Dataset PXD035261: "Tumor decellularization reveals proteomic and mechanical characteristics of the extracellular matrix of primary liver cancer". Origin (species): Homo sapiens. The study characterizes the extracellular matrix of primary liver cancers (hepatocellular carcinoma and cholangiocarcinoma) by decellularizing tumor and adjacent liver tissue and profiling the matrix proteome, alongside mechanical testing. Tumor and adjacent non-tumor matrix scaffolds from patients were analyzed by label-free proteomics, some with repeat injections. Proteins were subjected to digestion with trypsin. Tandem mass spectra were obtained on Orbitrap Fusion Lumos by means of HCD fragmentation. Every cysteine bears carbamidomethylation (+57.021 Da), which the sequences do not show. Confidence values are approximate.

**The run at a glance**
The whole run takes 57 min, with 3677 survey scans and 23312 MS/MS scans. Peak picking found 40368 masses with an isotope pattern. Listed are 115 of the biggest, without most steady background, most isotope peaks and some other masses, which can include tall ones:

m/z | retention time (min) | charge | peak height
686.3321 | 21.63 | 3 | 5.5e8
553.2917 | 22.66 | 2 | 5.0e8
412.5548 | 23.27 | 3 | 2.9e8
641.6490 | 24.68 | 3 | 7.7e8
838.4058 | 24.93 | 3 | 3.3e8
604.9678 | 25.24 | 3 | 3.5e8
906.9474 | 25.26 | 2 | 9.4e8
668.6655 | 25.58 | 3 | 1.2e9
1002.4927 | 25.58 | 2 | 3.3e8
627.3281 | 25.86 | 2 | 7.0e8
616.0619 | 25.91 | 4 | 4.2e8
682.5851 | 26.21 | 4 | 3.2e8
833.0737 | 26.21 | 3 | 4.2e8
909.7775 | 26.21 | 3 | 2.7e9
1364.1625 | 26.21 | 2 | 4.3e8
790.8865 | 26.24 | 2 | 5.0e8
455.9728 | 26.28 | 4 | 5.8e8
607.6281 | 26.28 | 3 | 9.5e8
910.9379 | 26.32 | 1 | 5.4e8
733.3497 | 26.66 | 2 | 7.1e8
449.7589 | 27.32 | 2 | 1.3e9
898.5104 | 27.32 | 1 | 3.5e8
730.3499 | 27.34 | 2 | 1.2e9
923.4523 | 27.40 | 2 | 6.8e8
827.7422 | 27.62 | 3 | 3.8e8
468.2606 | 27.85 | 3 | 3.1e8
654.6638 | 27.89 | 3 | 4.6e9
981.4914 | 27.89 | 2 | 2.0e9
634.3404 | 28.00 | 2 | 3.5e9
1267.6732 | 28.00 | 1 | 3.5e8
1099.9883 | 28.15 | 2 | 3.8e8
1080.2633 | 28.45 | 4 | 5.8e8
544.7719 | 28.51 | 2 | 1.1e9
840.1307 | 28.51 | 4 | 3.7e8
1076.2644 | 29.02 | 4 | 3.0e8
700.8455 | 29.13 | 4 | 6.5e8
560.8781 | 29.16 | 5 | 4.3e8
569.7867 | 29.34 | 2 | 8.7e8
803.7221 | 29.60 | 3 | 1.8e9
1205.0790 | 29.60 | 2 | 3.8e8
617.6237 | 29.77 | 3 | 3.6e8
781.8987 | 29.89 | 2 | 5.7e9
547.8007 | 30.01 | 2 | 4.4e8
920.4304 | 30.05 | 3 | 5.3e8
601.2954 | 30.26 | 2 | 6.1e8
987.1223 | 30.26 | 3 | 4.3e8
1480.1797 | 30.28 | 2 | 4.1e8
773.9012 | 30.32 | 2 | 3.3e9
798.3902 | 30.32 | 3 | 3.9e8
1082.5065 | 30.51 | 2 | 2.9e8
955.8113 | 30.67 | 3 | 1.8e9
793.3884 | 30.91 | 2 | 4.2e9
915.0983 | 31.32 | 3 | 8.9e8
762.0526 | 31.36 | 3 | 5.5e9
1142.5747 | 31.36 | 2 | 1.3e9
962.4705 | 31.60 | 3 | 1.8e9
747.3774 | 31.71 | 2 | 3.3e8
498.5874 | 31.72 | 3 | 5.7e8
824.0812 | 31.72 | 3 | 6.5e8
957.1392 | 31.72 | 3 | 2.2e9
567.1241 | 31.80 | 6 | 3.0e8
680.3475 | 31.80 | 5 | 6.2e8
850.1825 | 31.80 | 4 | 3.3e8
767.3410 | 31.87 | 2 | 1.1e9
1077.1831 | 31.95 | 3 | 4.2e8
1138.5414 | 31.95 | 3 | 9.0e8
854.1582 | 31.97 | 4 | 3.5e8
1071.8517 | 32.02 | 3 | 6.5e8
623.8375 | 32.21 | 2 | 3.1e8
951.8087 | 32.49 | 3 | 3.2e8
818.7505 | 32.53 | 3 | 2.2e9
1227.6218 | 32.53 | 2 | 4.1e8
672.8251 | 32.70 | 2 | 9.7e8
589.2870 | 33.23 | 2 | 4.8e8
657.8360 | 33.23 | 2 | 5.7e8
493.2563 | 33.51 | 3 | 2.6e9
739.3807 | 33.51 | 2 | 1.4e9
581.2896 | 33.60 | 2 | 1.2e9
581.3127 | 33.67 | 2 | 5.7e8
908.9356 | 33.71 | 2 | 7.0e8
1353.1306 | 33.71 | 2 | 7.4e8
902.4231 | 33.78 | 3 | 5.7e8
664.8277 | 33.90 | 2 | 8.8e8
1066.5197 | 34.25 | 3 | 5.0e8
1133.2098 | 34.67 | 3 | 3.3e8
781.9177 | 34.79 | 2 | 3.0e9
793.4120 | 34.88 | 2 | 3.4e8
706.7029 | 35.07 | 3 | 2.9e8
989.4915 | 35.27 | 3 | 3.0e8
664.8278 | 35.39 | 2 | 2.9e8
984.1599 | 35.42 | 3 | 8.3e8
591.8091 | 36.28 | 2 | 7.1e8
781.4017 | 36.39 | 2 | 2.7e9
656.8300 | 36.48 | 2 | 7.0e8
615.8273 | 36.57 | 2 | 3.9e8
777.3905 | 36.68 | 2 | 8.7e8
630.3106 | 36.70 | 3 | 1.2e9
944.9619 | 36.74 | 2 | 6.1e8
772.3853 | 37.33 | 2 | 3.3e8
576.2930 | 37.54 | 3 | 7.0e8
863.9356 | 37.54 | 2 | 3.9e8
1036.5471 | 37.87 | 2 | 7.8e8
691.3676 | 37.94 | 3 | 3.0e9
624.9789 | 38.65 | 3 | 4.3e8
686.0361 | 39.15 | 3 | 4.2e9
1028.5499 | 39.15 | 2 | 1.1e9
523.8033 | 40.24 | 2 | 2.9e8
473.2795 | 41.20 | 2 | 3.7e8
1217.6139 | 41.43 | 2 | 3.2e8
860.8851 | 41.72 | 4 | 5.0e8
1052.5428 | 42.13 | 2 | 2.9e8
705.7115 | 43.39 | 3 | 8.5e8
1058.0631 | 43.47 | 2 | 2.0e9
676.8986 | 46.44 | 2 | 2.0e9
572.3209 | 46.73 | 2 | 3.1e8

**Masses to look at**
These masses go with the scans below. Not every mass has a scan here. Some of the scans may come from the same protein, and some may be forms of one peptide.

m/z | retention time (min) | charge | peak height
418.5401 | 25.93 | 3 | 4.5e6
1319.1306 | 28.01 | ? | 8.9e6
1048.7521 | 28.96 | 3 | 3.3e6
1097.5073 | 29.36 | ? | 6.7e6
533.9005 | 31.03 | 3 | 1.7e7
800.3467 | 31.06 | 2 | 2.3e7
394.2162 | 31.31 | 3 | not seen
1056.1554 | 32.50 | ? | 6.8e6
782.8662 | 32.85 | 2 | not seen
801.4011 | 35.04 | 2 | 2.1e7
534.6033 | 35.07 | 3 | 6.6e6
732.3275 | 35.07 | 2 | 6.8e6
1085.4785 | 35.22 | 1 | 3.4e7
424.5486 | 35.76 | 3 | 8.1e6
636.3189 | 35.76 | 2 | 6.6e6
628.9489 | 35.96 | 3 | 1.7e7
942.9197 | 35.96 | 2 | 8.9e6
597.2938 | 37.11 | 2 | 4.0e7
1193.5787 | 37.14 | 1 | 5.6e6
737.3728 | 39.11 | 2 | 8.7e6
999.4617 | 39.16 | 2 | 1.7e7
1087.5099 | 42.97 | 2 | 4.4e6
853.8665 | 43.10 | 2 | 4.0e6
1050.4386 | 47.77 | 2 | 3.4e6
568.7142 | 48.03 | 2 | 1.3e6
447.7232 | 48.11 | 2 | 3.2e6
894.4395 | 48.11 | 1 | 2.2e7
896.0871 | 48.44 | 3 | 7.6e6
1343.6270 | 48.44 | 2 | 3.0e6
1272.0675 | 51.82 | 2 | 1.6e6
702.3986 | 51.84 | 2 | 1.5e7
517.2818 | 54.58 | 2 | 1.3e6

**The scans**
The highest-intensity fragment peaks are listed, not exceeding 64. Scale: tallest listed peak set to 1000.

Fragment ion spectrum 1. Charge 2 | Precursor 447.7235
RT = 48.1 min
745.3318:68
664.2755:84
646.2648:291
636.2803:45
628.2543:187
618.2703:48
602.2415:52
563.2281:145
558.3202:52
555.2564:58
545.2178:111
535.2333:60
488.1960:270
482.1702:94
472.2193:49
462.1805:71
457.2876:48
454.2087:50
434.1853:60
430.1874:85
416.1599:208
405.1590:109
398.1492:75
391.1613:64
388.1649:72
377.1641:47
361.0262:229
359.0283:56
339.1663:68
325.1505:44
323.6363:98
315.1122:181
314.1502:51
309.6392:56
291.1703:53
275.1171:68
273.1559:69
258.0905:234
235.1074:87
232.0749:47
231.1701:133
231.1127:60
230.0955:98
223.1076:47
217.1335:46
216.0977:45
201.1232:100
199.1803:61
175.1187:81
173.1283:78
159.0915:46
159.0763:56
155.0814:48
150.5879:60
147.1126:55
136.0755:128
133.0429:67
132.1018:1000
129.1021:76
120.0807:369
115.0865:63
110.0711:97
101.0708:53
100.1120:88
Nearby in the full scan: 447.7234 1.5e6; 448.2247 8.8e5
Ranking:
1) TGPCFTVI, 0.98
From: Fibrillin-1 (FBN1, P35555)
Fragment annotation:
- 132.1018: y1
- 120.0807: Imm-F
- 646.2648: b6-H2O
- 416.1599: b4
- 315.1122: int GPC
- 563.2281: b5
- 231.1701: y2
- 545.2178: b5-H2O
- 405.1590: int PCF
- 664.2755: b6
- 398.1492: b4-H2O
- 388.1649: a4
- 462.1805: int GPCF
- 745.3318: b7-H2O
- 133.0429: Imm-C(cam)
- 535.2333: a5
- 159.0763: b2
- 636.2803: a6

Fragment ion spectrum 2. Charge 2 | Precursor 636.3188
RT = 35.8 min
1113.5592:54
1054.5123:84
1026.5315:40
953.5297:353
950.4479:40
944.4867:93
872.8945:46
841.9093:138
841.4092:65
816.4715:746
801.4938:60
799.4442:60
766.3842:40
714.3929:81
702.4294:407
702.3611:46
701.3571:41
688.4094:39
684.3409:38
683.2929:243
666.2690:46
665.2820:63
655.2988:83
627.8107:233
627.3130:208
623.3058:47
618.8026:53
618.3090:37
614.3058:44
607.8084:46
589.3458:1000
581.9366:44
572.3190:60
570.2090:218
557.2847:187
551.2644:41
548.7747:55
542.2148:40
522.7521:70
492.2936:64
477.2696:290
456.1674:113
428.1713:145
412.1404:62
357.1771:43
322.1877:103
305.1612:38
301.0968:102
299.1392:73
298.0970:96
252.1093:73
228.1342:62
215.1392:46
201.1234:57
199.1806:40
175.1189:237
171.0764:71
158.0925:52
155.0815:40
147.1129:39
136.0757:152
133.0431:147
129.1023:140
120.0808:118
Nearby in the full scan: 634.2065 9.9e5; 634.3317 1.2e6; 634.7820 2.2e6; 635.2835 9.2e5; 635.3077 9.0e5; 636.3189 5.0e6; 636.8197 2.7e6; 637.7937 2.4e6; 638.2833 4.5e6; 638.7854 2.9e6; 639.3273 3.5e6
Ranking:
1) GTCHNLPGLFR, 0.99
From: Fibrillin-1 (FBN1, P35555)
Fragment annotation:
- 589.3458: y5
- 816.4715: y7
- 702.4294: y6
- 953.5297: y8
- 477.2696: y8 2+
- 683.2929: b6
- 175.1189: y1
- 627.8107: p-NH3 2+
- 570.2090: b5
- 627.3130: p-H2O 2+
- 557.2847: y9 2+
- 133.0431: Imm-C(cam)
- 428.1713: a4
- 120.0808: Imm-F
- 456.1674: b4
- 322.1877: y2
- 301.0968: b3-H2O
- 298.0970: int CH
- 655.2988: a6
- 252.1093: int HN
- 492.2936: y4
- 665.2820: b6-H2O
- 412.1404: int CHN
- 228.1342: int NL
- 799.4442: y7-NH3
- 572.3190: y5-NH3
- 548.7747: y9-NH3 2+
- 1113.5592: y9
- 158.0925: y1-NH3
- 607.8084: y10 2+
- 666.2690: b6-NH3
- 542.2148: a5
- 155.0815: int PG
- 950.4479: b9
- 305.1612: y2-NH3

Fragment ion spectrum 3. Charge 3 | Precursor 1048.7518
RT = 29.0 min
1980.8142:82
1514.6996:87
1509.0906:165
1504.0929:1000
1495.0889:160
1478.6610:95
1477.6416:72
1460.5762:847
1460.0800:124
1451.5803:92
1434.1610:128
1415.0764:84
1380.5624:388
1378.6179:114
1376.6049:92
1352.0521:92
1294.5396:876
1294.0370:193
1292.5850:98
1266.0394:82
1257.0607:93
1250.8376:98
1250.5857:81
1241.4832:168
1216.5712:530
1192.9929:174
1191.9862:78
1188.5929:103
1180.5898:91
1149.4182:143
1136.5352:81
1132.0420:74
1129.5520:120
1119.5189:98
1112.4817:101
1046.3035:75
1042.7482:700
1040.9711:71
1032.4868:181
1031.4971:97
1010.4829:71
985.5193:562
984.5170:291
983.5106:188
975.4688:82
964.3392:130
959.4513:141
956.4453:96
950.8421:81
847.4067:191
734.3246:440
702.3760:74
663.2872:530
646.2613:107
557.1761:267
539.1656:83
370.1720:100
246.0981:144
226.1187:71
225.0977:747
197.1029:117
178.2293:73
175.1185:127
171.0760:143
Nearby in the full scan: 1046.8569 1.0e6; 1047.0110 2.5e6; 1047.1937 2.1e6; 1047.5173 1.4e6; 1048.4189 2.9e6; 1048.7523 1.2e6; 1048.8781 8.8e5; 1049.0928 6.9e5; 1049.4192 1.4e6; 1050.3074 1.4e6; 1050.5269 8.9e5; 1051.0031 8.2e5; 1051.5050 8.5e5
Ranking:
1) HSCGDGFCSRPN[+0.9840]MCTCPSGQIAPSCGSR, 0.85
2) none of these, 0.15
From: Fibrillin-1 (FBN1, P35555)
Fragment annotation:
- 1504.0929: y27 2+
- 1294.5396: y23 2+
- 1460.5762: y26 2+
- 225.0977: b2
- 1042.7482: p-H2O 3+
- 663.2872: y6
- 1216.5712: y12
- 734.3246: y7
- 1380.5624: y25 2+
- 557.1761: b5
- 847.4067: y8
- 1032.4868: y10
- 1241.4832: b22 2+
- 1495.0889: y27-H2O 2+
- 1149.4182: b20 2+
- 175.1185: y1
- 197.1029: a2
- 646.2613: y6-NH3
- 1112.4817: y20 2+
- 370.1720: int PSGQ
- 1119.5189: y11
- 1451.5803: y26-H2O 2+
- 1352.0521: y24 2+
- 1376.6049: y13
- 539.1656: b5-H2O
- 1266.0394: y22 2+
- 1980.8142: y18
- 975.4688: y9
- 1477.6416: y14

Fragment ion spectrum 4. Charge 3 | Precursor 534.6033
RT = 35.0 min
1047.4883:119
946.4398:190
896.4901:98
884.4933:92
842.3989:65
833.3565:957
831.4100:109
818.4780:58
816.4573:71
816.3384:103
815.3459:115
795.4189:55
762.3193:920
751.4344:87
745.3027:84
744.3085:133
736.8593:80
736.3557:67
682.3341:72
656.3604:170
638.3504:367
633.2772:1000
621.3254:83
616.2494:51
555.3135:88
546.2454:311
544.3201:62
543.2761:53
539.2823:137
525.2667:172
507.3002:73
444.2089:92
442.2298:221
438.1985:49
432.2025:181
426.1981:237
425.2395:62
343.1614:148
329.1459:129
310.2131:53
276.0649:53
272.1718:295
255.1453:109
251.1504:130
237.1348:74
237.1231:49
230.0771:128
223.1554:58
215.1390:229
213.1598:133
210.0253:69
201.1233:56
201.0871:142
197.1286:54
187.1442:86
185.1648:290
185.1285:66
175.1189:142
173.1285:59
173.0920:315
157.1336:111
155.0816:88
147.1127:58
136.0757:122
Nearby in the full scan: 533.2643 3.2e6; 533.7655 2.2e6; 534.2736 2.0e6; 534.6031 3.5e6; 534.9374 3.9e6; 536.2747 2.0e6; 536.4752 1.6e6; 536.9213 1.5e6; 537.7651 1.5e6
Ranking:
1) IVNDLTIAESNCPR, 0.99
From: Collagen alpha-3(VI) chain (COL6A3, P12111)
Fragment annotation:
- 633.2772: y5
- 833.3565: y7
- 762.3193: y6
- 638.3504: b6-H2O
- 173.0920: int AE-CO
- 546.2454: y4
- 272.1718: y2
- 185.1648: a2
- 215.1390: int LT
- 442.2298: b4
- 946.4398: y8
- 432.2025: y3
- 656.3604: b6
- 343.1614: int NDL
- 201.0871: int AE
- 175.1189: y1
- 744.3085: y6-H2O
- 213.1598: b2
- 329.1459: int VND
- 230.0771: int ND
- 1047.4883: y9
- 815.3459: y7-H2O
- 157.1336: int IA-CO
- 255.1453: y2-NH3
- 444.2089: int NDLT
- 555.3135: b5
- 751.4344: b7-H2O
- 187.1442: int LT-CO
- 185.1285: int IA
- 197.1286: int LT-H2O
- 616.2494: y5-NH3

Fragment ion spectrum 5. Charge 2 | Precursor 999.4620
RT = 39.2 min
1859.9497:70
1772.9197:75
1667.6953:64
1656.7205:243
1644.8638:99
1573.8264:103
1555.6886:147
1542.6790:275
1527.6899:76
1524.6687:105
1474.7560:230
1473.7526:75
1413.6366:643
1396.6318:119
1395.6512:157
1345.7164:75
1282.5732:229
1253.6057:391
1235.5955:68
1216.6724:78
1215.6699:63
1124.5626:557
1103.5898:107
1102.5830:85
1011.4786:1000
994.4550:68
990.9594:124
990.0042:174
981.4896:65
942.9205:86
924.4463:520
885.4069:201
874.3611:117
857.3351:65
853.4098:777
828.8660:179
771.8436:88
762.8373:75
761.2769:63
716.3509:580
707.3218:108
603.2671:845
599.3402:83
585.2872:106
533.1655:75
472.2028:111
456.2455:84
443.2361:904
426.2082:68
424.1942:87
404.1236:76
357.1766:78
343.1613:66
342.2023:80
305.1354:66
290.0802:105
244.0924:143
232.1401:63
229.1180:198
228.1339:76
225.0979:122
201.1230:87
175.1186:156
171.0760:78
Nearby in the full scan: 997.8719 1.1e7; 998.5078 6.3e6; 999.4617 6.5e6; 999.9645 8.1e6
Ranking:
1) IDINECELSAHLCPNGR, 0.99
From: Fibrillin-1 (FBN1, P35555)
Fragment annotation:
- 1011.4786: y9
- 443.2361: y4
- 603.2671: y5
- 853.4098: y7
- 1413.6366: y12
- 716.3509: y6
- 1124.5626: y10
- 924.4463: y8
- 1253.6057: y11
- 1542.6790: y13
- 1656.7205: y14
- 1282.5732: b11
- 885.4069: y15 2+
- 229.1180: b2
- 828.8660: y14 2+
- 1395.6512: b12
- 175.1186: y1
- 1555.6886: b13
- 244.0924: int NE
- 874.3611: b7
- 472.2028: int DINE
- 707.3218: y12 2+
- 585.2872: b5
- 1524.6687: y13-H2O
- 290.0802: int EC
- 771.8436: y13 2+
- 201.1230: a2
- 942.9205: y16 2+
- 456.2455: b4
- 342.2023: b3
- 357.1766: int INE
- 1527.6899: a13
- 228.1339: int IN
- 404.1236: int NEC
- 533.1655: int NECE
- 762.8373: y13-H2O 2+
- 426.2082: y4-NH3
- 1235.5955: y11-H2O
- 994.4550: y9-NH3
- 343.1613: int DIN
- 857.3351: b7-NH3
- 232.1401: y2

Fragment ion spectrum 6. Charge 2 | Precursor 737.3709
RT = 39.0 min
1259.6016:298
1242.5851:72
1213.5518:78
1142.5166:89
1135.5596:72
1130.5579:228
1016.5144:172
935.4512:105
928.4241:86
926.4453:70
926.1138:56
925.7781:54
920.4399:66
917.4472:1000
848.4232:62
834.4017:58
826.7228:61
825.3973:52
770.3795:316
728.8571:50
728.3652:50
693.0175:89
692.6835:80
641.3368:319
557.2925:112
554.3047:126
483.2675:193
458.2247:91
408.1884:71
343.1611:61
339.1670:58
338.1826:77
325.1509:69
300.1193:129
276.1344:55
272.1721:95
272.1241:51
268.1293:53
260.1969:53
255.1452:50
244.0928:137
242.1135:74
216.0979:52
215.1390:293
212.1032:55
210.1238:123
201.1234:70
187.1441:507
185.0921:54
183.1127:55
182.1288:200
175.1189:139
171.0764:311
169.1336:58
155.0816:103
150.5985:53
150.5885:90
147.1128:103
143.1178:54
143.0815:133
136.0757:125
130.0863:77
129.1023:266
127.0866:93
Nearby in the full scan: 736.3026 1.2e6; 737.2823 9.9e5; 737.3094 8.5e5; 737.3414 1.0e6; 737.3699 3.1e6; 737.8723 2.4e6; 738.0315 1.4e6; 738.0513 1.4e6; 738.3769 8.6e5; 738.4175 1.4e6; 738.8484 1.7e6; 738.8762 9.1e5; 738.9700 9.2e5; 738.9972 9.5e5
Ranking:
1) TIENVFESAPNPR, 0.99
From: Collagen alpha-3(VI) chain (COL6A3, P12111)
Fragment annotation:
- 917.4472: y8
- 187.1441: a2
- 641.3368: y6
- 770.3795: y7
- 1259.6016: y11
- 215.1390: b2
- 1130.5579: y10
- 483.2675: y4
- 1016.5144: y9
- 175.1189: y1
- 244.0928: int EN
- 554.3047: y5
- 557.2925: b5
- 272.1721: y2
- 458.2247: b4
- 1242.5851: y11-NH3
- 325.1509: int ENV-H2O
- 920.4399: b8
- 343.1611: int ENV
- 212.1032: int PN
- 216.0979: int EN-CO
- 728.8571: p-NH3 2+
- 255.1452: y2-NH3
- 728.3652: p-H2O 2+

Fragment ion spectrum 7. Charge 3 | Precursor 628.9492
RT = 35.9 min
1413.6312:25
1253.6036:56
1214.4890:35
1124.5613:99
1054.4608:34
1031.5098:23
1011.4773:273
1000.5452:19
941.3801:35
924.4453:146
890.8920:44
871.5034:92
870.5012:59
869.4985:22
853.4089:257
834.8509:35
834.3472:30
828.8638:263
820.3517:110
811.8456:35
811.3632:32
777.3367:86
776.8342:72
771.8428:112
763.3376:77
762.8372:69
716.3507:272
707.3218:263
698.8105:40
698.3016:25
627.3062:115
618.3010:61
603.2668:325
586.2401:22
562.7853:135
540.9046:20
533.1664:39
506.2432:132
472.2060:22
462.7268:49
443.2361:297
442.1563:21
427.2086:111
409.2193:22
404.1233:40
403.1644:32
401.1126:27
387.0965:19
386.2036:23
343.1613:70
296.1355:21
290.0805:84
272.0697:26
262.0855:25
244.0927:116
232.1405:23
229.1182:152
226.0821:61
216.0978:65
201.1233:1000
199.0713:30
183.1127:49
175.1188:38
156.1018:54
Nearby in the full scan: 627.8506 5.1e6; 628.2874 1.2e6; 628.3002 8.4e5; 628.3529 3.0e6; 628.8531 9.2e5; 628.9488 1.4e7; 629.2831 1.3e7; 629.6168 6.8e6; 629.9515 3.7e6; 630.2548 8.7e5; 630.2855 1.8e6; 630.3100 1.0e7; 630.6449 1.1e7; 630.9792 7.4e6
Against scan 5, the neutral mass is about 113.08 Da lighter. Shared peaks include that scan's y8, y9, y10, y11, y12, y12 2+, y13 2+ and y14 2+. Shifted by that mass: scan 5's b3 to 229.1182 (b2 here), b4 to 343.1613 (b3 here), b5 to 472.2060 (b4 here).
Ranking:
1) DINECELSAHLCPNGR, 0.99
From: Fibrillin-1 (FBN1, P35555)
Fragment annotation:
- 201.1233: a2
- 603.2668: y5
- 443.2361: y4
- 1011.4773: y9
- 716.3507: y6
- 707.3218: y12 2+
- 828.8638: y14 2+
- 853.4089: y7
- 229.1182: b2
- 924.4453: y8
- 562.7853: y10 2+
- 506.2432: y9 2+
- 244.0927: int NE
- 627.3062: y11 2+
- 771.8428: y13 2+
- 427.2086: y7 2+
- 820.3517: y14-NH3 2+
- 1124.5613: y10
- 290.0805: int EC
- 763.3376: y13-H2O 2+ M+1
- 343.1613: b3
- 762.8372: y13-H2O 2+
- 216.0978: int NE-CO
- 226.0821: int NE-H2O
- 618.3010: y11-H2O 2+
- 1253.6036: y11
- 462.7268: y8 2+
- 404.1233: int NEC
- 698.8105: y12-NH3 2+
- 533.1664: int NECE
- 175.1188: y1
- 403.1644: int CEL
- 272.0697: int EC-H2O
- 262.0855: int EC-CO
- 1413.6312: y12
- 232.1405: y2
- 409.2193: int LSAH
- 472.2060: b4
- 586.2401: y5-NH3
- 296.1355: int SAH

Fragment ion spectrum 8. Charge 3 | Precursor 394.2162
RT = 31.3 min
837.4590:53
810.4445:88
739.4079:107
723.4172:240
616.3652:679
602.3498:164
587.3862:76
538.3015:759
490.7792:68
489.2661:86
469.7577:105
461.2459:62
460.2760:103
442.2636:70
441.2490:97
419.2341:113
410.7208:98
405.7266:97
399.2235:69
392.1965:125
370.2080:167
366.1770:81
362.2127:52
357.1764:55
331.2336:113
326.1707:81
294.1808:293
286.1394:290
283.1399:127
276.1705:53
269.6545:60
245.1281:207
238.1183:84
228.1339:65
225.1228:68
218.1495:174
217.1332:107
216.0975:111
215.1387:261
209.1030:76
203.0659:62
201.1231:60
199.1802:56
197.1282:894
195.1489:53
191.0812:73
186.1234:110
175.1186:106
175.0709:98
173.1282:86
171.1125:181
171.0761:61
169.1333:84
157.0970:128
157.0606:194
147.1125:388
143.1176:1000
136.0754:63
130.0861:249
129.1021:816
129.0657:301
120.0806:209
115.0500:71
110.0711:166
Ranking:
1) EITNGKPFFK, 0.99
From: Fibrillin-1 (FBN1, P35555)
Fragment annotation:
- 129.1021: y1-H2O
- 538.3015: y4
- 147.1125: y1
- 294.1808: y2
- 215.1387: a2
- 130.0861: y1-NH3
- 723.4172: y6
- 120.0806: Imm-F
- 392.1965: int PFF
- 419.2341: y7 2+
- 469.7577: y8 2+
- 410.7208: y7-NH3 2+
- 441.2490: y3
- 326.1707: b3-H2O
- 225.1228: b2-H2O
- 461.2459: y8-NH3 2+
- 269.6545: y4 2+
- 276.1705: y2-H2O
- 837.4590: y7
- 362.2127: y6 2+

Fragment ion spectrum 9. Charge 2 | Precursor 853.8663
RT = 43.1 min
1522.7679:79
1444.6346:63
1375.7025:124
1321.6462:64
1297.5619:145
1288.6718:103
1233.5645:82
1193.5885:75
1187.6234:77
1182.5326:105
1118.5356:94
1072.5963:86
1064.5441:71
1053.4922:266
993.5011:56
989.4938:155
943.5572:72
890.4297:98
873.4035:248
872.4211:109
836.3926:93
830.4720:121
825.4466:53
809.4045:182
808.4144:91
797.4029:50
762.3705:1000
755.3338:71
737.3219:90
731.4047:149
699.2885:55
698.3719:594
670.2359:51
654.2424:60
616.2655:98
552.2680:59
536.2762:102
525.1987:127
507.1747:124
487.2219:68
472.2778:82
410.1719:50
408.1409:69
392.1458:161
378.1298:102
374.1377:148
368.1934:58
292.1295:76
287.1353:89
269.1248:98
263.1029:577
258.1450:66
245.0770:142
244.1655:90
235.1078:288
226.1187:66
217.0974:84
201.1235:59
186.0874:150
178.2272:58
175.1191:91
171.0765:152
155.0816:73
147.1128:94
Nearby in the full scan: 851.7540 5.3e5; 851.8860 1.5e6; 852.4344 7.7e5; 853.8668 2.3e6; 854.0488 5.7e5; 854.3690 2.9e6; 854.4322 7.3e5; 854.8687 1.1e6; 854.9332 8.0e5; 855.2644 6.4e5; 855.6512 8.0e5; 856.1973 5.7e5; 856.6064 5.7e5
Ranking:
1) FDFDEYQPEM[+15.9949]LEK, 0.95
From: Collagen alpha-3(VI) chain (COL6A3, P12111)
Fragment annotation:
- 762.3705: y6
- 698.3719: y6-CH4SO
- 263.1029: b2
- 235.1078: a2
- 1053.4922: y8
- 873.4035: y7-NH3
- 392.1458: int FDE
- 989.4938: y8-CH4SO
- 374.1377: int PEM[+15.9949]
- 1297.5619: y10
- 245.0770: int DE
- 525.1987: b4
- 507.1747: int DFDE
- 872.4211: y7-H2O
- 1182.5326: y9
- 536.2762: y4
- 378.1298: int DFD
- 616.2655: int PEM[+15.9949]LE
- 890.4297: y7
- 1118.5356: y9-CH4SO
- 147.1128: y1
- 472.2778: y4-CH4SO
- 1233.5645: y10-CH4SO
- 292.1295: int YQ
- 408.1409: int DEY
- 487.2219: int PEM[+15.9949]L
- 258.1450: y2-H2O
- 226.1187: int QP
- 1444.6346: y11
- 654.2424: b5
- 410.1719: b3

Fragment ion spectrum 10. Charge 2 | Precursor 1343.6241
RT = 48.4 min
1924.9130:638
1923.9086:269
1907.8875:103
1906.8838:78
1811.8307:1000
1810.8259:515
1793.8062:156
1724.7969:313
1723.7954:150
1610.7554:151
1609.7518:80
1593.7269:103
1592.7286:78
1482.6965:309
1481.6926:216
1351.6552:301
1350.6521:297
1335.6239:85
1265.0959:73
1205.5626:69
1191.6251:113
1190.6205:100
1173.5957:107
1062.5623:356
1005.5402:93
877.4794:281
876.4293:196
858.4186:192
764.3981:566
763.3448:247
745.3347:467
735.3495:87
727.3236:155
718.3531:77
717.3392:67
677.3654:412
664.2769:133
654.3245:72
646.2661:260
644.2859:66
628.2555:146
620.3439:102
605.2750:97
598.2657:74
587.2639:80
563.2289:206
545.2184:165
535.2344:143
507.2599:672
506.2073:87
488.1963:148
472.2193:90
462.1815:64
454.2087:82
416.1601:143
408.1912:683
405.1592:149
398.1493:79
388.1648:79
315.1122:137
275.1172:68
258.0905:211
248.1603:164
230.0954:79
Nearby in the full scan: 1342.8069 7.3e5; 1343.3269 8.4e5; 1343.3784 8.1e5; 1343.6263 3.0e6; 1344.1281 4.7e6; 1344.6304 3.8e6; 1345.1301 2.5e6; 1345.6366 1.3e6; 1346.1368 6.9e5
Relative to scan 1, the neutral mass is about 1791.80 Da heavier. The peaks in common include that scan's b4, b5 and b6. Shifted by that mass: scan 1's y1 to 1923.9086 (y17 here).
Ranking:
1) TGPCFTVISNQMCQGQLSGIVCTK, 0.99
From: Fibrillin-1 (FBN1, P35555)
Fragment annotation:
- 1811.8307: y16 M+1
- 408.1912: y3
- 507.2599: y4
- 764.3981: y7
- 1810.8259: y16
- 745.3347: b7-H2O
- 677.3654: y6
- 1062.5623: y10
- 1482.6965: y13 M+1
- 1351.6552: y12 M+1
- 1350.6521: y12
- 877.4794: y8
- 1923.9086: y17
- 646.2661: b6-H2O
- 763.3448: b7
- 1481.6926: y13
- 258.0905: int PC
- 563.2289: b5
- 876.4293: b8
- 858.4186: b8-H2O
- 545.2184: b5-H2O
- 248.1603: y2
- 1793.8062: y16-NH3
- 1610.7554: y14 M+1
- 1723.7954: y15
- 405.1592: int PCF
- 535.2344: a5
- 416.1601: b4
- 315.1122: int GPC
- 664.2769: b6
- 1191.6251: y11 M+1
- 1173.5957: y11-NH3
- 1907.8875: y17-NH3 M+1
- 1593.7269: y14-NH3 M+1
- 620.3439: y5
- 1190.6205: y11
- 605.2750: int PCFTV
- 1005.5402: y9
- 506.2073: int PCFT
- 735.3495: a7
- 1609.7518: y14
- 230.0954: int PC-CO
- 398.1493: b4-H2O
- 388.1648: a4
- 1906.8838: y17-NH3
- 1592.7286: y14-NH3
- 1205.5626: b11
- 462.1815: int GPCF

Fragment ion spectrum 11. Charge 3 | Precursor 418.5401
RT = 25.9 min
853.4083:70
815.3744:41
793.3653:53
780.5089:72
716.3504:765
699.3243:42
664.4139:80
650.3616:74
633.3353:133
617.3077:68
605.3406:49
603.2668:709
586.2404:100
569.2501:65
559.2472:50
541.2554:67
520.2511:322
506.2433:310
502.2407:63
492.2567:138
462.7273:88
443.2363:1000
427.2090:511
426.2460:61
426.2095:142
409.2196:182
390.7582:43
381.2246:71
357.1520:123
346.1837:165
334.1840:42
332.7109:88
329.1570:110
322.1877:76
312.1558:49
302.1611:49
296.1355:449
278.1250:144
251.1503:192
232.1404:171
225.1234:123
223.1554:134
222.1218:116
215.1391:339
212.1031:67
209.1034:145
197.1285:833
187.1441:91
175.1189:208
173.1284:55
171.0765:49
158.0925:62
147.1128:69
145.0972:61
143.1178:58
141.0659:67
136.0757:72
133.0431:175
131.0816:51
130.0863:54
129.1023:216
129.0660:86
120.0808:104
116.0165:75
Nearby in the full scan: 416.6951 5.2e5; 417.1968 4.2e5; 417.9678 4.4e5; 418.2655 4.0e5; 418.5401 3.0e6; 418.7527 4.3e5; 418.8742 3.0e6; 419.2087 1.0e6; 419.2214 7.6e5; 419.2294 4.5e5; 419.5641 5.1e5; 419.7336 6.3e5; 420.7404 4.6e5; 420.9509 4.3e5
Compared with scan 7, the neutral mass is about 631.23 Da lighter. Shared peaks include scan 7's y2, y4, y5, y6, y7, y7 2+, y8 2+ and y9 2+.
Ranking:
1) ELSAHLCPNGR, 0.99
From: Fibrillin-1 (FBN1, P35555)
Fragment annotation:
- 443.2363: y4
- 716.3504: y6
- 603.2668: y5
- 427.2090: y7 2+
- 296.1355: int SAH
- 215.1391: a2
- 520.2511: b5-H2O
- 506.2433: y9 2+
- 175.1189: y1
- 251.1503: int HL
- 409.2196: int LSAH
- 133.0431: Imm-C(cam)
- 232.1404: y2
- 346.1837: y3
- 209.1034: int AH
- 278.1250: int SAH-H2O
- 426.2095: y4-NH3
- 223.1554: int HL-CO
- 633.3353: b6-H2O
- 225.1234: b2-H2O
- 222.1218: y4 2+
- 329.1570: y3-NH3
- 586.2404: y5-NH3
- 462.7273: y8 2+
- 322.1877: int AHL
- 853.4083: y7
- 212.1031: int PN
- 158.0925: y1-NH3
- 793.3653: b7-H2O
- 312.1558: b3-H2O
- 699.3243: y6-NH3

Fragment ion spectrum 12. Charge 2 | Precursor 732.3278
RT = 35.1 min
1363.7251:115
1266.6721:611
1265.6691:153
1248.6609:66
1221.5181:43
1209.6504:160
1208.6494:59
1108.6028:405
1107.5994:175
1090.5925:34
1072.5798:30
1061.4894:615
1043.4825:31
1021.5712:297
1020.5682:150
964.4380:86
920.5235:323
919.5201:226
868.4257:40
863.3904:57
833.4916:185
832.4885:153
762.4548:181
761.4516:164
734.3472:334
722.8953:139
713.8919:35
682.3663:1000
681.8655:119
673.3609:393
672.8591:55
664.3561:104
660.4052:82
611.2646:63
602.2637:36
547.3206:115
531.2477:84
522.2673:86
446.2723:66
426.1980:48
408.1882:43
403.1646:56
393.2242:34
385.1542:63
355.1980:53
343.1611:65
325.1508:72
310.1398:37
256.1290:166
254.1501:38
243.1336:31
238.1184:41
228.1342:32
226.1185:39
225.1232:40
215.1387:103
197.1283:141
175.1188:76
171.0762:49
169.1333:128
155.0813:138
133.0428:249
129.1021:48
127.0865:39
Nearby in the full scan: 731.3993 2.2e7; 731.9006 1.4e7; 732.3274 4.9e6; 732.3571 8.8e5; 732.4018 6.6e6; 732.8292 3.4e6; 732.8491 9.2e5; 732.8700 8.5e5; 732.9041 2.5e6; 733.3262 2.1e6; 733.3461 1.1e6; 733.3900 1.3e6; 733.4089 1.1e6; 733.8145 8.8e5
Ranking:
1) ELCPTEPDEAFR, 0.99
From: Fibrillin-1 (FBN1, P35555)
Fragment annotation:
- 1061.4894: y9
- 734.3472: y6
- 133.0428: Imm-C(cam)
- 215.1387: a2
- 964.4380: y8
- 522.2673: y4
- 531.2477: y9 2+
- 175.1188: y1
- 611.2646: y10 2+
- 385.1542: b3-H2O
- 863.3904: y7
- 403.1646: b3
- 1221.5181: y10
- 225.1232: b2-H2O
- 602.2637: y10-H2O 2+
- 393.2242: y3
- 243.1336: b2
- 1043.4825: y9-H2O

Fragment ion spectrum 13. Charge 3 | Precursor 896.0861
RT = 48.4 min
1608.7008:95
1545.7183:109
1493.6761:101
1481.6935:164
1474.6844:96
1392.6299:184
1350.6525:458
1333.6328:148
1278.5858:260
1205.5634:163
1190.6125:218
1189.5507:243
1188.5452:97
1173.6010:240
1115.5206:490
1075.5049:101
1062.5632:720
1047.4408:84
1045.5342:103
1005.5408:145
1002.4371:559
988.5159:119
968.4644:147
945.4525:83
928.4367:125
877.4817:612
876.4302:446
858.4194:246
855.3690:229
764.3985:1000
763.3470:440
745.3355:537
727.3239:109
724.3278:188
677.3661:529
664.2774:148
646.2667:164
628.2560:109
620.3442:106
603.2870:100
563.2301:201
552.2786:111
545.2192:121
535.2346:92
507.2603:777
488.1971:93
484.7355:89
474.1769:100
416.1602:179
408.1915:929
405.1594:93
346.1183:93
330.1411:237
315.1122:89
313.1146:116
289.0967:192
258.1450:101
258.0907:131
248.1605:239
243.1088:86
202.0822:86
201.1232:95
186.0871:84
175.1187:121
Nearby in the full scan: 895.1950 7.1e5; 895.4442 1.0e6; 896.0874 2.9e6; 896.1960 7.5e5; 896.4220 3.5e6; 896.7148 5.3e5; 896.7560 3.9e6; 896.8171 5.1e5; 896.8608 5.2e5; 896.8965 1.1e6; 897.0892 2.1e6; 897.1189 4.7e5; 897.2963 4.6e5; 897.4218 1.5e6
The same neutral mass as scan 10, in a different charge state and at about the same time. Shared peaks include that scan's y6, y7, y8, y9, y10, y11, y12 and y13.
Ranking:
1) TGPCFTVISNQMCQGQLSGIVCTK, 0.99
From: Fibrillin-1 (FBN1, P35555)
Fragment annotation:
- 764.3985: y7
- 408.1915: y3
- 507.2603: y4
- 1062.5632: y10
- 877.4817: y8
- 745.3355: b7-H2O
- 677.3661: y6
- 1350.6525: y12
- 876.4302: b8
- 763.3470: b7
- 858.4194: b8-H2O
- 1173.6010: y11-NH3
- 248.1605: y2
- 330.1411: int SNQ
- 1190.6125: y11
- 563.2301: b5
- 289.0967: int CQ
- 416.1602: b4
- 1481.6935: y13
- 646.2667: b6-H2O
- 1205.5634: b11
- 664.2774: b6
- 1333.6328: y12-NH3
- 1005.5408: y9
- 258.0907: int PC
- 545.2192: b5-H2O
- 988.5159: y9-NH3
- 620.3442: y5
- 1045.5342: y10-NH3
- 258.1450: int LSG
- 474.1769: int CQGQ
- 1188.5452: b11-NH3
- 201.1232: int TV
- 405.1594: int PCF
- 346.1183: int CQG
- 535.2346: a5
- 315.1122: int GPC
- 243.1088: int NQ
- 202.0822: int SN
- 186.0871: int QG
- 945.4525: b9-H2O

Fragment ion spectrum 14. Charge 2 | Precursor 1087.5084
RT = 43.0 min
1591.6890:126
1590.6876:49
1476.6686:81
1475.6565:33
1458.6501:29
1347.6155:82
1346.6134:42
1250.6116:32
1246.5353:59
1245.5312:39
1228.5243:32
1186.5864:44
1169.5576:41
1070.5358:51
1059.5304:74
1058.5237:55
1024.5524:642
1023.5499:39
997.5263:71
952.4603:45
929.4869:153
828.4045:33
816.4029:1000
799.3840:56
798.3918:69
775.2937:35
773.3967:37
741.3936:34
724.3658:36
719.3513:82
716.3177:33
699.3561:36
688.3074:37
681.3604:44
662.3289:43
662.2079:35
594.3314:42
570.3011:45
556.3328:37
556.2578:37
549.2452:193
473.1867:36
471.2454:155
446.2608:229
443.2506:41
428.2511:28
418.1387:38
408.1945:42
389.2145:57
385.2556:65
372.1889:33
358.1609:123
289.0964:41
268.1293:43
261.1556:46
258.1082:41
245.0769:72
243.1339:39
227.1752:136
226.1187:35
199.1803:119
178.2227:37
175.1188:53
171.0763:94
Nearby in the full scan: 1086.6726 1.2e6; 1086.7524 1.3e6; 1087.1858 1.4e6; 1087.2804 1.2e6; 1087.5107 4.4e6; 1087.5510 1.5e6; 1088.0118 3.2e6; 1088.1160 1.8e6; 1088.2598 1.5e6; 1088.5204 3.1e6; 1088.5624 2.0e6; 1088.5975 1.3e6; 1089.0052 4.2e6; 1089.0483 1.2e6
Ranking:
1) ILEDIDECQELPGLCQGGK, 0.99
From: Fibrillin-1 (FBN1, P35555)
Fragment annotation:
- 816.4029: y8
- 549.2452: y5
- 471.2454: b4
- 929.4869: y9
- 227.1752: b2
- 358.1609: int LED
- 199.1803: a2
- 719.3513: y7
- 245.0769: int ED
- 1246.5353: b10 M+1
- 389.2145: y4
- 799.3840: y8-NH3
- 1058.5237: y10
- 1590.6876: y14
- 261.1556: y3
- 1186.5864: y11
- 662.3289: y6
- 1346.6134: y12
- 1169.5576: y11-NH3
- 443.2506: a4
- 258.1082: int QE
- 289.0964: int CQ
- 1245.5312: b10
- 243.1339: int LE
- 418.1387: int ECQ
- 556.2578: int PGLCQ
- 473.1867: int EDID
- 699.3561: b6
- 828.4045: b7
- 1475.6565: y13
- 372.1889: y4-NH3

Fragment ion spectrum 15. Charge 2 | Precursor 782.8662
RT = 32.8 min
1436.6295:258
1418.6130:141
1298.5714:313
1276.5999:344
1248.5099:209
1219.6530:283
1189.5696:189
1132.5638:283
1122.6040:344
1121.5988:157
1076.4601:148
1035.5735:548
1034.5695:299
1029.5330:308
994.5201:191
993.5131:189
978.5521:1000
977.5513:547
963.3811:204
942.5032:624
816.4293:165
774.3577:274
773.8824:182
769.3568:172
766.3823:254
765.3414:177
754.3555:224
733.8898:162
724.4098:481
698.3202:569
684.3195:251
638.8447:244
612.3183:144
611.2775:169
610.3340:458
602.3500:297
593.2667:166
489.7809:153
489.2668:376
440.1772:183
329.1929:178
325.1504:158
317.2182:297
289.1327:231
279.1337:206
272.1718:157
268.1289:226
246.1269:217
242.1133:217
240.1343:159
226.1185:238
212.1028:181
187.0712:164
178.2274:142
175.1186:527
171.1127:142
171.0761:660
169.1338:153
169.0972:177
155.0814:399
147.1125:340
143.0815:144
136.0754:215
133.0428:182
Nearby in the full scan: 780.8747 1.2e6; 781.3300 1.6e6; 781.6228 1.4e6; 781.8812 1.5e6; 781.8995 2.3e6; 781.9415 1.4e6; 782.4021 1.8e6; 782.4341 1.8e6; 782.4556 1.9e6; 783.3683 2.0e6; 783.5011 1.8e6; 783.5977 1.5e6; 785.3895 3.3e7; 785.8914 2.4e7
Ranking:
1) KCSCSPGWIGDGIK, 0.99
From: Fibrillin-1 (FBN1, P35555)
Fragment annotation:
- 942.5032: y9
- 489.2668: y5
- 1276.5999: y12
- 147.1125: y1
- 1029.5330: y10
- 317.2182: y3
- 602.3500: y6
- 774.3577: p-NH3 2+
- 1436.6295: y13
- 289.1327: b2
- 242.1133: int SPG
- 1248.5099: b11
- 963.3811: b8
- 1189.5696: y11
- 133.0428: Imm-C(cam)
- 1076.4601: b9
- 1418.6130: b13

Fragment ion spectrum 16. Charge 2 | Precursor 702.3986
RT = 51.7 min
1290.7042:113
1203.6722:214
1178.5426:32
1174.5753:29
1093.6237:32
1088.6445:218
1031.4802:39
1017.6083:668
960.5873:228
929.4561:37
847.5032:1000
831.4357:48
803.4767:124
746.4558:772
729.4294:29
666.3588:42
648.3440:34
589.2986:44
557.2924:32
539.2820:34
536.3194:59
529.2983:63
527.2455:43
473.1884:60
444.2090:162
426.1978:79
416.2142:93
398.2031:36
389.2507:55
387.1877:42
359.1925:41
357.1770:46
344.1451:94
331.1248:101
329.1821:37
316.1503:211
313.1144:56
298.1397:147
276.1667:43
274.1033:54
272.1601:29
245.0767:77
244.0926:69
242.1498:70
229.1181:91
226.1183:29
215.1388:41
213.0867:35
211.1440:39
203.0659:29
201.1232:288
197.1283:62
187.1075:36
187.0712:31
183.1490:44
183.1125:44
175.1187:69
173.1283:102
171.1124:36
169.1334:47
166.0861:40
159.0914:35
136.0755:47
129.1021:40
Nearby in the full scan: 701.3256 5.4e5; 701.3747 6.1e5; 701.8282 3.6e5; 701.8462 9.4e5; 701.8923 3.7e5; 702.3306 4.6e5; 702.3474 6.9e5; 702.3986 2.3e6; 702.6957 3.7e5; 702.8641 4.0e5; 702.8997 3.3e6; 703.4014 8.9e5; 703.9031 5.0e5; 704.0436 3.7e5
Ranking:
1) LSDAGITPLFLTR, 0.99
From: Collagen alpha-3(VI) chain (COL6A3, P12111)
Fragment annotation:
- 847.5032: y7
- 746.4558: y6
- 1017.6083: y9
- 201.1232: b2
- 960.5873: y8
- 1088.6445: y10
- 1203.6722: y11
- 316.1503: b3
- 444.2090: b5
- 298.1397: b3-H2O
- 1290.7042: y12
- 173.1283: a2
- 331.1248: int SDAG
- 416.2142: a5
- 426.1978: b5-H2O
- 242.1498: int AGI
- 244.0926: int DAG
- 175.1187: y1
- 529.2983: a6
- 197.1283: int IT-H2O
- 536.3194: y4
- 389.2507: y3
- 274.1033: int SDA
- 357.1770: int DAGI
- 183.1490: int PL-CO
- 183.1125: b2-H2O
- 276.1667: y2
- 387.1877: b4
- 215.1388: int IT
- 359.1925: a4
- 211.1440: int PL
- 171.1124: int GI
- 539.2820: b6-H2O
- 557.2924: b6
- 187.0712: int DA
- 729.4294: y6-NH3
- 272.1601: int GIT
- 203.0659: int SD

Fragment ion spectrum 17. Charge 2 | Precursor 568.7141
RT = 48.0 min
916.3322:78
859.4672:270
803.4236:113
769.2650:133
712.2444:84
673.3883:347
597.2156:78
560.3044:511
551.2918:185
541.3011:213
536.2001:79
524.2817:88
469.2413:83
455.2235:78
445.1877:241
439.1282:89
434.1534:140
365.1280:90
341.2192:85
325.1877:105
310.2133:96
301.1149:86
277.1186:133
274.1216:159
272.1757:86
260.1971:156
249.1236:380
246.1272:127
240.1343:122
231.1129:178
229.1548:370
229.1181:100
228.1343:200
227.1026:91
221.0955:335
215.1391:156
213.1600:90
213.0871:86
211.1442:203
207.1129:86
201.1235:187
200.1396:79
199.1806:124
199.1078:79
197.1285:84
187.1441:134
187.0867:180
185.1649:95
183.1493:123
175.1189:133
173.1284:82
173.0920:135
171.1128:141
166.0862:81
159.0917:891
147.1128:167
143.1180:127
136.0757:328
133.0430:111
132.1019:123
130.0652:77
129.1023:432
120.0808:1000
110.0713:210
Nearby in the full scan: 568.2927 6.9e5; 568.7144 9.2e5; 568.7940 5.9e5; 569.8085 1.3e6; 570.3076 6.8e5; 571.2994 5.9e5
Ranking:
1) CLCYDGFMA, 0.80
2) none of these, 0.20
From: Fibrillin-1 (FBN1, P35555) (or a close relative), if the peptide is right
Fragment annotation:
- 120.0808: Imm-F
- 221.0955: y2
- 136.0757: Imm-Y
- 274.1216: b2
- 434.1534: b3
- 769.2650: b6
- 246.1272: a2
- 133.0430: a1
- 439.1282: int CYD
- 712.2444: b5
- 916.3322: b7
- 597.2156: b4

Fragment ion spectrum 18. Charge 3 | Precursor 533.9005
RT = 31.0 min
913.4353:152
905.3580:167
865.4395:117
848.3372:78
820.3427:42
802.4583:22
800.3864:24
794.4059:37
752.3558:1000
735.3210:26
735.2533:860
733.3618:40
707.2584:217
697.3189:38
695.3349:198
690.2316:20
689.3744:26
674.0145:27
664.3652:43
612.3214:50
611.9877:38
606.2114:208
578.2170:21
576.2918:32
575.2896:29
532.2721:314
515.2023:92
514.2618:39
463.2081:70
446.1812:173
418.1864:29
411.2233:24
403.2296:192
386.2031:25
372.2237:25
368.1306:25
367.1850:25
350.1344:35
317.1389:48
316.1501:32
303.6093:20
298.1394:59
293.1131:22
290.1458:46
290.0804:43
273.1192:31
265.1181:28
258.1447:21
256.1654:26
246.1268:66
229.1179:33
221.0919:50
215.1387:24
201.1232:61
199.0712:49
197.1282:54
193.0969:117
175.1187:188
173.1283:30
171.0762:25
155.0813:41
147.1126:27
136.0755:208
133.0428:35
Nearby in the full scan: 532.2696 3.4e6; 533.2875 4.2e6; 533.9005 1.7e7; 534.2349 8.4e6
Ranking:
1) RCECEIGYELDR, 0.99
From: Fibrillin-1 (FBN1, P35555)
Fragment annotation:
- 752.3558: y6
- 735.2533: b5
- 532.2721: y4
- 707.2584: a5
- 136.0755: Imm-Y
- 606.2114: b4
- 695.3349: y5
- 403.2296: y3
- 175.1187: y1
- 446.1812: b3
- 905.3580: b7
- 193.0969: int GY-CO
- 865.4395: y7
- 848.3372: b6
- 201.1232: int LD-CO
- 221.0919: int GY
- 317.1389: b2
- 290.1458: y2
- 290.0804: int CE
- 820.3427: a6
- 514.2618: y4-H2O
- 350.1344: int GYE
- 133.0428: Imm-C(cam)
- 229.1179: int LD
- 273.1192: y2-NH3
- 418.1864: a3
- 265.1181: int YE-CO
- 386.2031: y3-NH3
- 368.1306: b5 2+
- 293.1131: int YE
- 578.2170: a4
- 303.6093: b4 2+

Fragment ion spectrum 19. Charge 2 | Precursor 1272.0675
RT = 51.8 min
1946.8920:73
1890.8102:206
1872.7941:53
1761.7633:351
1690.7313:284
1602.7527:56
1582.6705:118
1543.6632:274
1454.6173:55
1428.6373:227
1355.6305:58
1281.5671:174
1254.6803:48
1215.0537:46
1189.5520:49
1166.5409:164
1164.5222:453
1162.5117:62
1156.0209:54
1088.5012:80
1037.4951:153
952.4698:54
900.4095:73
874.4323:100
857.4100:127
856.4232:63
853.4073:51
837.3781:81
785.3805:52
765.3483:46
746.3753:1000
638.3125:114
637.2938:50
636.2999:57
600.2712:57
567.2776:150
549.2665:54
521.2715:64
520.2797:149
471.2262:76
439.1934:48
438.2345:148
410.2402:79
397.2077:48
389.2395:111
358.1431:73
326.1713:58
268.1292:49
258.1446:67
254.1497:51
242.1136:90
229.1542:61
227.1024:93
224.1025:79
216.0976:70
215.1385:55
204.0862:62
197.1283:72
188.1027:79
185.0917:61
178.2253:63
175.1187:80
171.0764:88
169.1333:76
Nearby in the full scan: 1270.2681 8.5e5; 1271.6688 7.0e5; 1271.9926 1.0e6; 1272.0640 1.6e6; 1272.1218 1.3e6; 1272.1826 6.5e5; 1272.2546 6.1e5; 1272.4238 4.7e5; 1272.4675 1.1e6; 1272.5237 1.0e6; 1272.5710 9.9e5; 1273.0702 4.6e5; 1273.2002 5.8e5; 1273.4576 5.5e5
Ranking:
1) NTPSGPVEAFDFDEYQPEMLEK, 0.99
From: Collagen alpha-3(VI) chain (COL6A3, P12111)
Fragment annotation:
- 746.3753: y6
- 1164.5222: y20 2+
- 1761.7633: y14
- 1690.7313: y13
- 1543.6632: y12
- 1428.6373: y11
- 1890.8102: y15
- 1281.5671: y10
- 1166.5409: y9
- 1037.4951: y8
- 567.2776: int PSGPVE
- 520.2797: y4
- 438.2345: int PSGPV
- 857.4100: y7-NH3
- 389.2395: y3
- 874.4323: y7
- 227.1024: int PE
- 242.1136: int PSG
- 188.1027: a2
- 224.1025: int PSG-H2O
- 169.1333: int PV-CO
- 471.2262: int PEML
- 358.1431: int PEM
- 197.1283: int PV
- 216.0976: b2
- 258.1446: y2-H2O
- 856.4232: y7-H2O
- 185.0917: int PS
- 326.1713: int PVE
- 636.2999: b7-NH3
- 600.2712: int PEMLE
- 1872.7941: y15-H2O
- 254.1497: int GPV
- 853.4073: b9
- 397.2077: int PVEA
- 439.1934: b5-H2O
- 765.3483: b8-NH3
- 1215.0537: y21 2+

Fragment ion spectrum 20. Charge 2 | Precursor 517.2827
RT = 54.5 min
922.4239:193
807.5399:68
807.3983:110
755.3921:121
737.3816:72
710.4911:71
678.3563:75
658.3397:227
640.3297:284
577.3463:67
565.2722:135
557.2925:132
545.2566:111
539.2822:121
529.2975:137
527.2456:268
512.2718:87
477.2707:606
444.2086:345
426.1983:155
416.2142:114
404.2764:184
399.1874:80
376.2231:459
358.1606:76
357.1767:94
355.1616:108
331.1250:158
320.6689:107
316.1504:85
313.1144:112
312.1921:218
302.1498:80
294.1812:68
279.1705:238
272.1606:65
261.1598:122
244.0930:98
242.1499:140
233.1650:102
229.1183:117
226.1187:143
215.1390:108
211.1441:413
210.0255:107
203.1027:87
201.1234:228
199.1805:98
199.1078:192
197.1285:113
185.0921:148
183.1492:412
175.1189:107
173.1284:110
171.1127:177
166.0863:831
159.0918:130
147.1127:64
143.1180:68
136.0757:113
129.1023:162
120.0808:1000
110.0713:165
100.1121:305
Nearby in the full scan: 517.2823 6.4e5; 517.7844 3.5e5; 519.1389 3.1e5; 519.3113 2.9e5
Against scan 16, the neutral mass is about 370.23 Da lighter. Shared peaks include that scan's b2, b3, b5 and b6. Shifted by that mass: that scan's y4 to 166.0863 (y1 here), y6 to 376.2231 (y3 here), y7 to 477.2707 (y4 here).
Ranking:
1) LSDAGITPLF, 0.99
From: Collagen alpha-3(VI) chain (COL6A3, P12111)
Fragment annotation:
- 120.0808: Imm-F
- 166.0863: y1
- 477.2707: y4
- 376.2231: y3
- 211.1441: int PL
- 183.1492: int PL-CO
- 444.2086: b5
- 640.3297: b7-H2O
- 279.1705: y2
- 201.1234: b2
- 658.3397: b7
- 312.1921: int ITP
- 199.1078: int TP
- 171.1127: int GI
- 331.1250: int SDAG
- 426.1983: b5-H2O
- 242.1499: int AGI
- 529.2975: a6
- 557.2925: b6
- 261.1598: y2-H2O
- 755.3921: b8
- 539.2822: b6-H2O
- 416.2142: a5
- 197.1285: int IT-H2O
- 173.1284: a2
- 215.1390: int IT
- 244.0930: int DAG
- 357.1767: int DAGI
- 316.1504: b3
- 737.3816: b8-H2O
- 143.1180: int GI-CO
- 294.1812: int ITP-H2O
- 272.1606: int GIT

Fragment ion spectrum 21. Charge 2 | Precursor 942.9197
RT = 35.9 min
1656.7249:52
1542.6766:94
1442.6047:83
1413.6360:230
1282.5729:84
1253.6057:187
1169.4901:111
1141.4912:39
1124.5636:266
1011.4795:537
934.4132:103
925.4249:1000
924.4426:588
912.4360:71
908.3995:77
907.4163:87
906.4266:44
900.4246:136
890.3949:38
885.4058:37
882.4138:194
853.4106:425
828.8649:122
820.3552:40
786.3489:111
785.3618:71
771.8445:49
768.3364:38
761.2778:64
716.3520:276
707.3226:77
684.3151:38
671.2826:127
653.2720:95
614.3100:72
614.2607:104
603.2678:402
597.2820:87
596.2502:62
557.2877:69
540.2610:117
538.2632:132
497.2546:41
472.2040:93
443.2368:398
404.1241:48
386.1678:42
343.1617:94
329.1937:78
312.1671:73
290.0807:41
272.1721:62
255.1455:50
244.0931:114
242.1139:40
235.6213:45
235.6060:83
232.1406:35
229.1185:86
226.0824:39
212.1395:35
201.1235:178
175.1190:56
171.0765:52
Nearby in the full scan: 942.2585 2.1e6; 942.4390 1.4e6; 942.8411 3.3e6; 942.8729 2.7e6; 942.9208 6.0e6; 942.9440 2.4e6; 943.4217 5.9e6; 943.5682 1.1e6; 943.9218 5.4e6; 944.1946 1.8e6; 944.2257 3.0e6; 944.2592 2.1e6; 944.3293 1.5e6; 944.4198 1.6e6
The same neutral mass as scan 7, at another charge and at about the same time. Shared peaks include scan 7's y8, y9, y10, y11, y12, y12 2+, y13 2+ and y14 2+.
Ranking:
1) DINECELSAHLCPNGR, 0.99
From: Fibrillin-1 (FBN1, P35555)
Fragment annotation:
- 924.4426: y8
- 1011.4795: y9
- 853.4106: y7
- 603.2678: y5
- 443.2368: y4
- 716.3520: y6
- 1124.5636: y10
- 1413.6360: y12
- 1253.6057: y11
- 201.1235: a2
- 828.8649: y14 2+
- 244.0931: int NE
- 1169.4901: b10
- 934.4132: p-NH3 2+
- 1542.6766: y13
- 343.1617: b3
- 472.2040: b4
- 907.4163: y8-NH3
- 229.1185: b2
- 1282.5729: b11
- 1442.6047: b12
- 707.3226: y12 2+
- 761.2778: b6
- 175.1190: y1
- 1656.7249: y14
- 771.8445: y13 2+
- 404.1241: int NEC
- 290.0807: int EC
- 820.3552: y14-NH3 2+
- 1141.4912: a10
- 226.0824: int NE-H2O
- 885.4058: y15 2+
- 232.1406: y2

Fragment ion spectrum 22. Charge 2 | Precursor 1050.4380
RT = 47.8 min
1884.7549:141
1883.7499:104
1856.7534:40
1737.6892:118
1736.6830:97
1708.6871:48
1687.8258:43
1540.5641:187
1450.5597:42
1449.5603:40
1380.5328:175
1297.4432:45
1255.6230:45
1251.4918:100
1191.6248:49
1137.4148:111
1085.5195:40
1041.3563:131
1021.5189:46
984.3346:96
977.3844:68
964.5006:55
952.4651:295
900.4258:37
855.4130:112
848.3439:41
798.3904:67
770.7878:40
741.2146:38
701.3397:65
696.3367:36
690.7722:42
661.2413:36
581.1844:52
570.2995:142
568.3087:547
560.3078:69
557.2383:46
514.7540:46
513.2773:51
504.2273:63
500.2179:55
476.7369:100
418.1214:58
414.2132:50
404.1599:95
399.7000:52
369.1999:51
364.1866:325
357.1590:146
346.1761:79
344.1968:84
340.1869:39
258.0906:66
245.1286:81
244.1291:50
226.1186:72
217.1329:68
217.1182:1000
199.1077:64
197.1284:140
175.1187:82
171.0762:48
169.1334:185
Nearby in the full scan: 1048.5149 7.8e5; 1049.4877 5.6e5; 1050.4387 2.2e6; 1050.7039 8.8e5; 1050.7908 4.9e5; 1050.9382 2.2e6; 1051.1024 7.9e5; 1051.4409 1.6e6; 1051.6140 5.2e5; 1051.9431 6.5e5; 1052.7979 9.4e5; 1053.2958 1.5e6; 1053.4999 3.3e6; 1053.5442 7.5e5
Ranking:
1) DKCPCCYGPLECPVFPT, 0.99
From: Collagen alpha-3(VI) chain (COL6A3, P12111)
Fragment annotation:
- 217.1182: y2
- 364.1866: y3
- 1540.5641: b12
- 169.1334: int PV-CO
- 1380.5328: b11
- 357.1590: int CPV
- 1884.7549: b15 M+1
- 197.1284: int PV
- 1041.3563: b8
- 1737.6892: b14 M+1
- 1883.7499: b15
- 1251.4918: b10
- 1736.6830: b14
- 984.3346: b7
- 404.1599: b3
- 344.1968: int PVF
- 245.1286: int FP
- 346.1761: y3-H2O
- 226.1186: b2-H2O
- 560.3078: y5
- 217.1329: int FP-CO
- 258.0906: int CP
- 199.1077: y2-H2O
- 504.2273: int CPVF
- 418.1214: int CPC
- 500.2179: int PLEC
- 581.1844: int PCCY
- 244.1291: b2
- 1708.6871: a14
- 690.7722: b11 2+
- 770.7878: b12 2+
- 1856.7534: y15
- 340.1869: int PLE
- 661.2413: b5
- 696.3367: int PLECPV

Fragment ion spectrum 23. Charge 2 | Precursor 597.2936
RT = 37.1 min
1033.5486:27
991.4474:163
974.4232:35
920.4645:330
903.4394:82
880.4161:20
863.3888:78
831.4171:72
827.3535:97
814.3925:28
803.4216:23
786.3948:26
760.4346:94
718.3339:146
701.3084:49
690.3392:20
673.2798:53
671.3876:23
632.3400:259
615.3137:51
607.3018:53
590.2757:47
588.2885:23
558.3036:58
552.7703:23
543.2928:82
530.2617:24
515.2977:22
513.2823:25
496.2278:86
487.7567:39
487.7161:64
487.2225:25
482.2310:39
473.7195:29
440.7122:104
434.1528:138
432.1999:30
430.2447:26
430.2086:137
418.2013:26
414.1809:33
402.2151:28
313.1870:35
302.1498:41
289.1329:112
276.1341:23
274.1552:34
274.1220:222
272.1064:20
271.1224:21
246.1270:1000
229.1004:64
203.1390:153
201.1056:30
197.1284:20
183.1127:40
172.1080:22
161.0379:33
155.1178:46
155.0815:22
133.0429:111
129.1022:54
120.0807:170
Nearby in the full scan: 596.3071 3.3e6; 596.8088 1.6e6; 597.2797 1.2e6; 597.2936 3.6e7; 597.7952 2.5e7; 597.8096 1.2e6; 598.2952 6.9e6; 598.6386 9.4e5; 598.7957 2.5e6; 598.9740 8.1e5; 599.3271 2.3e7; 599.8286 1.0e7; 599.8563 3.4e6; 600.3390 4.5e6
Ranking:
1) CICKPGFQLA, 0.99
From: Fibrillin-1 (FBN1, P35555)
Fragment annotation:
- 246.1270: a2
- 920.4645: y8
- 632.3400: y6
- 274.1220: b2
- 120.0807: Imm-F
- 991.4474: b8
- 203.1390: y2
- 434.1528: b3
- 430.2086: int PGFQ
- 289.1329: int CK
- 133.0429: a1
- 760.4346: y7
- 496.2278: b8 2+
- 543.2928: int PGFQL
- 903.4394: y8-NH3
- 863.3888: b7
- 487.7161: b8-NH3 2+
- 615.3137: y6-NH3
- 302.1498: int PGF
- 313.1870: y3-H2O
- 974.4232: b8-NH3
- 432.1999: b7 2+
- 402.2151: int ICK
- 1033.5486: y9
- 430.2447: int KPGF
- 487.2225: b8-H2O 2+
- 276.1341: int FQ
- 588.2885: p-H2O 2+
- 552.7703: b9 2+
- 155.0815: int PG

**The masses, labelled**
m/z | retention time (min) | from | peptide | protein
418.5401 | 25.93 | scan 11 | ELSAHLCPNGR | FBN1
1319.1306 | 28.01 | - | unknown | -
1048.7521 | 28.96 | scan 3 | HSCGDGFCSRPN[+0.9840]MCTCPSGQIAPSCGSR | FBN1
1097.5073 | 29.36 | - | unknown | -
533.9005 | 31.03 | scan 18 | RCECEIGYELDR | FBN1
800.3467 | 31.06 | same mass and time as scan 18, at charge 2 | RCECEIGYELDR | FBN1
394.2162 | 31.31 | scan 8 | EITNGKPFFK | FBN1
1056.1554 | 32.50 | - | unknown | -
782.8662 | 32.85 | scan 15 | KCSCSPGWIGDGIK | FBN1
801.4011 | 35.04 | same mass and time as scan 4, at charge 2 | IVNDLTIAESNCPR | COL6A3
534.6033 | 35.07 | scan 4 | IVNDLTIAESNCPR | COL6A3
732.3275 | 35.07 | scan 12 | ELCPTEPDEAFR | FBN1
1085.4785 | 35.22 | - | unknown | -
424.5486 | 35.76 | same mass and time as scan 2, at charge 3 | GTCHNLPGLFR | FBN1
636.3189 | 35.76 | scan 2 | GTCHNLPGLFR | FBN1
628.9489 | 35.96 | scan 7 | DINECELSAHLCPNGR | FBN1
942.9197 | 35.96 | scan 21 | DINECELSAHLCPNGR | FBN1
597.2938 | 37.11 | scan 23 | CICKPGFQLA | FBN1
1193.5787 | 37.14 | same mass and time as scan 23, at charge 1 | CICKPGFQLA | FBN1
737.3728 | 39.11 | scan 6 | TIENVFESAPNPR | COL6A3
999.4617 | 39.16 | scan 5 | IDINECELSAHLCPNGR | FBN1
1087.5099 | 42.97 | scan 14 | ILEDIDECQELPGLCQGGK | FBN1
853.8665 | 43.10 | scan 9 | FDFDEYQPEM[+15.9949]LEK | COL6A3
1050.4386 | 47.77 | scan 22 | DKCPCCYGPLECPVFPT | COL6A3
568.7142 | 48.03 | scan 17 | CLCYDGFMA (uncertain) | FBN1 (or a close relative), if the peptide is right
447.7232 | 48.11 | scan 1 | TGPCFTVI | FBN1
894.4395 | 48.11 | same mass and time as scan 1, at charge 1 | TGPCFTVI | FBN1
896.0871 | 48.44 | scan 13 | TGPCFTVISNQMCQGQLSGIVCTK | FBN1
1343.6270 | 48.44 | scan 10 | TGPCFTVISNQMCQGQLSGIVCTK | FBN1
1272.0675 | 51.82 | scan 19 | NTPSGPVEAFDFDEYQPEMLEK | COL6A3
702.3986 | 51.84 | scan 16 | LSDAGITPLFLTR | COL6A3
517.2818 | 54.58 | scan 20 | LSDAGITPLF | COL6A3

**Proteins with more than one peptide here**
- Scans 1, 2, 3, 5, 7, 8, 10, 11, 12, 13, 14, 15, 18, 21 and 23: 13 peptides of Fibrillin-1 (FBN1, P35555). These scans cover residues 87-114, 183-206, 596-605, 1018-1027, 1154-1170, 1347-1360, 1459-1480, 1603-1621 and 2097-2108 of its 2871 residues. Scan 17 may belong here too.
- Scans 4, 6, 9, 16, 19, 20 and 22: 7 peptides of Collagen alpha-3(VI) chain (COL6A3, P12111). These scans cover residues 1892-1913, 2385-2401, 2428-2441, 2533-2545 and 2722-2734 of its 3177 residues.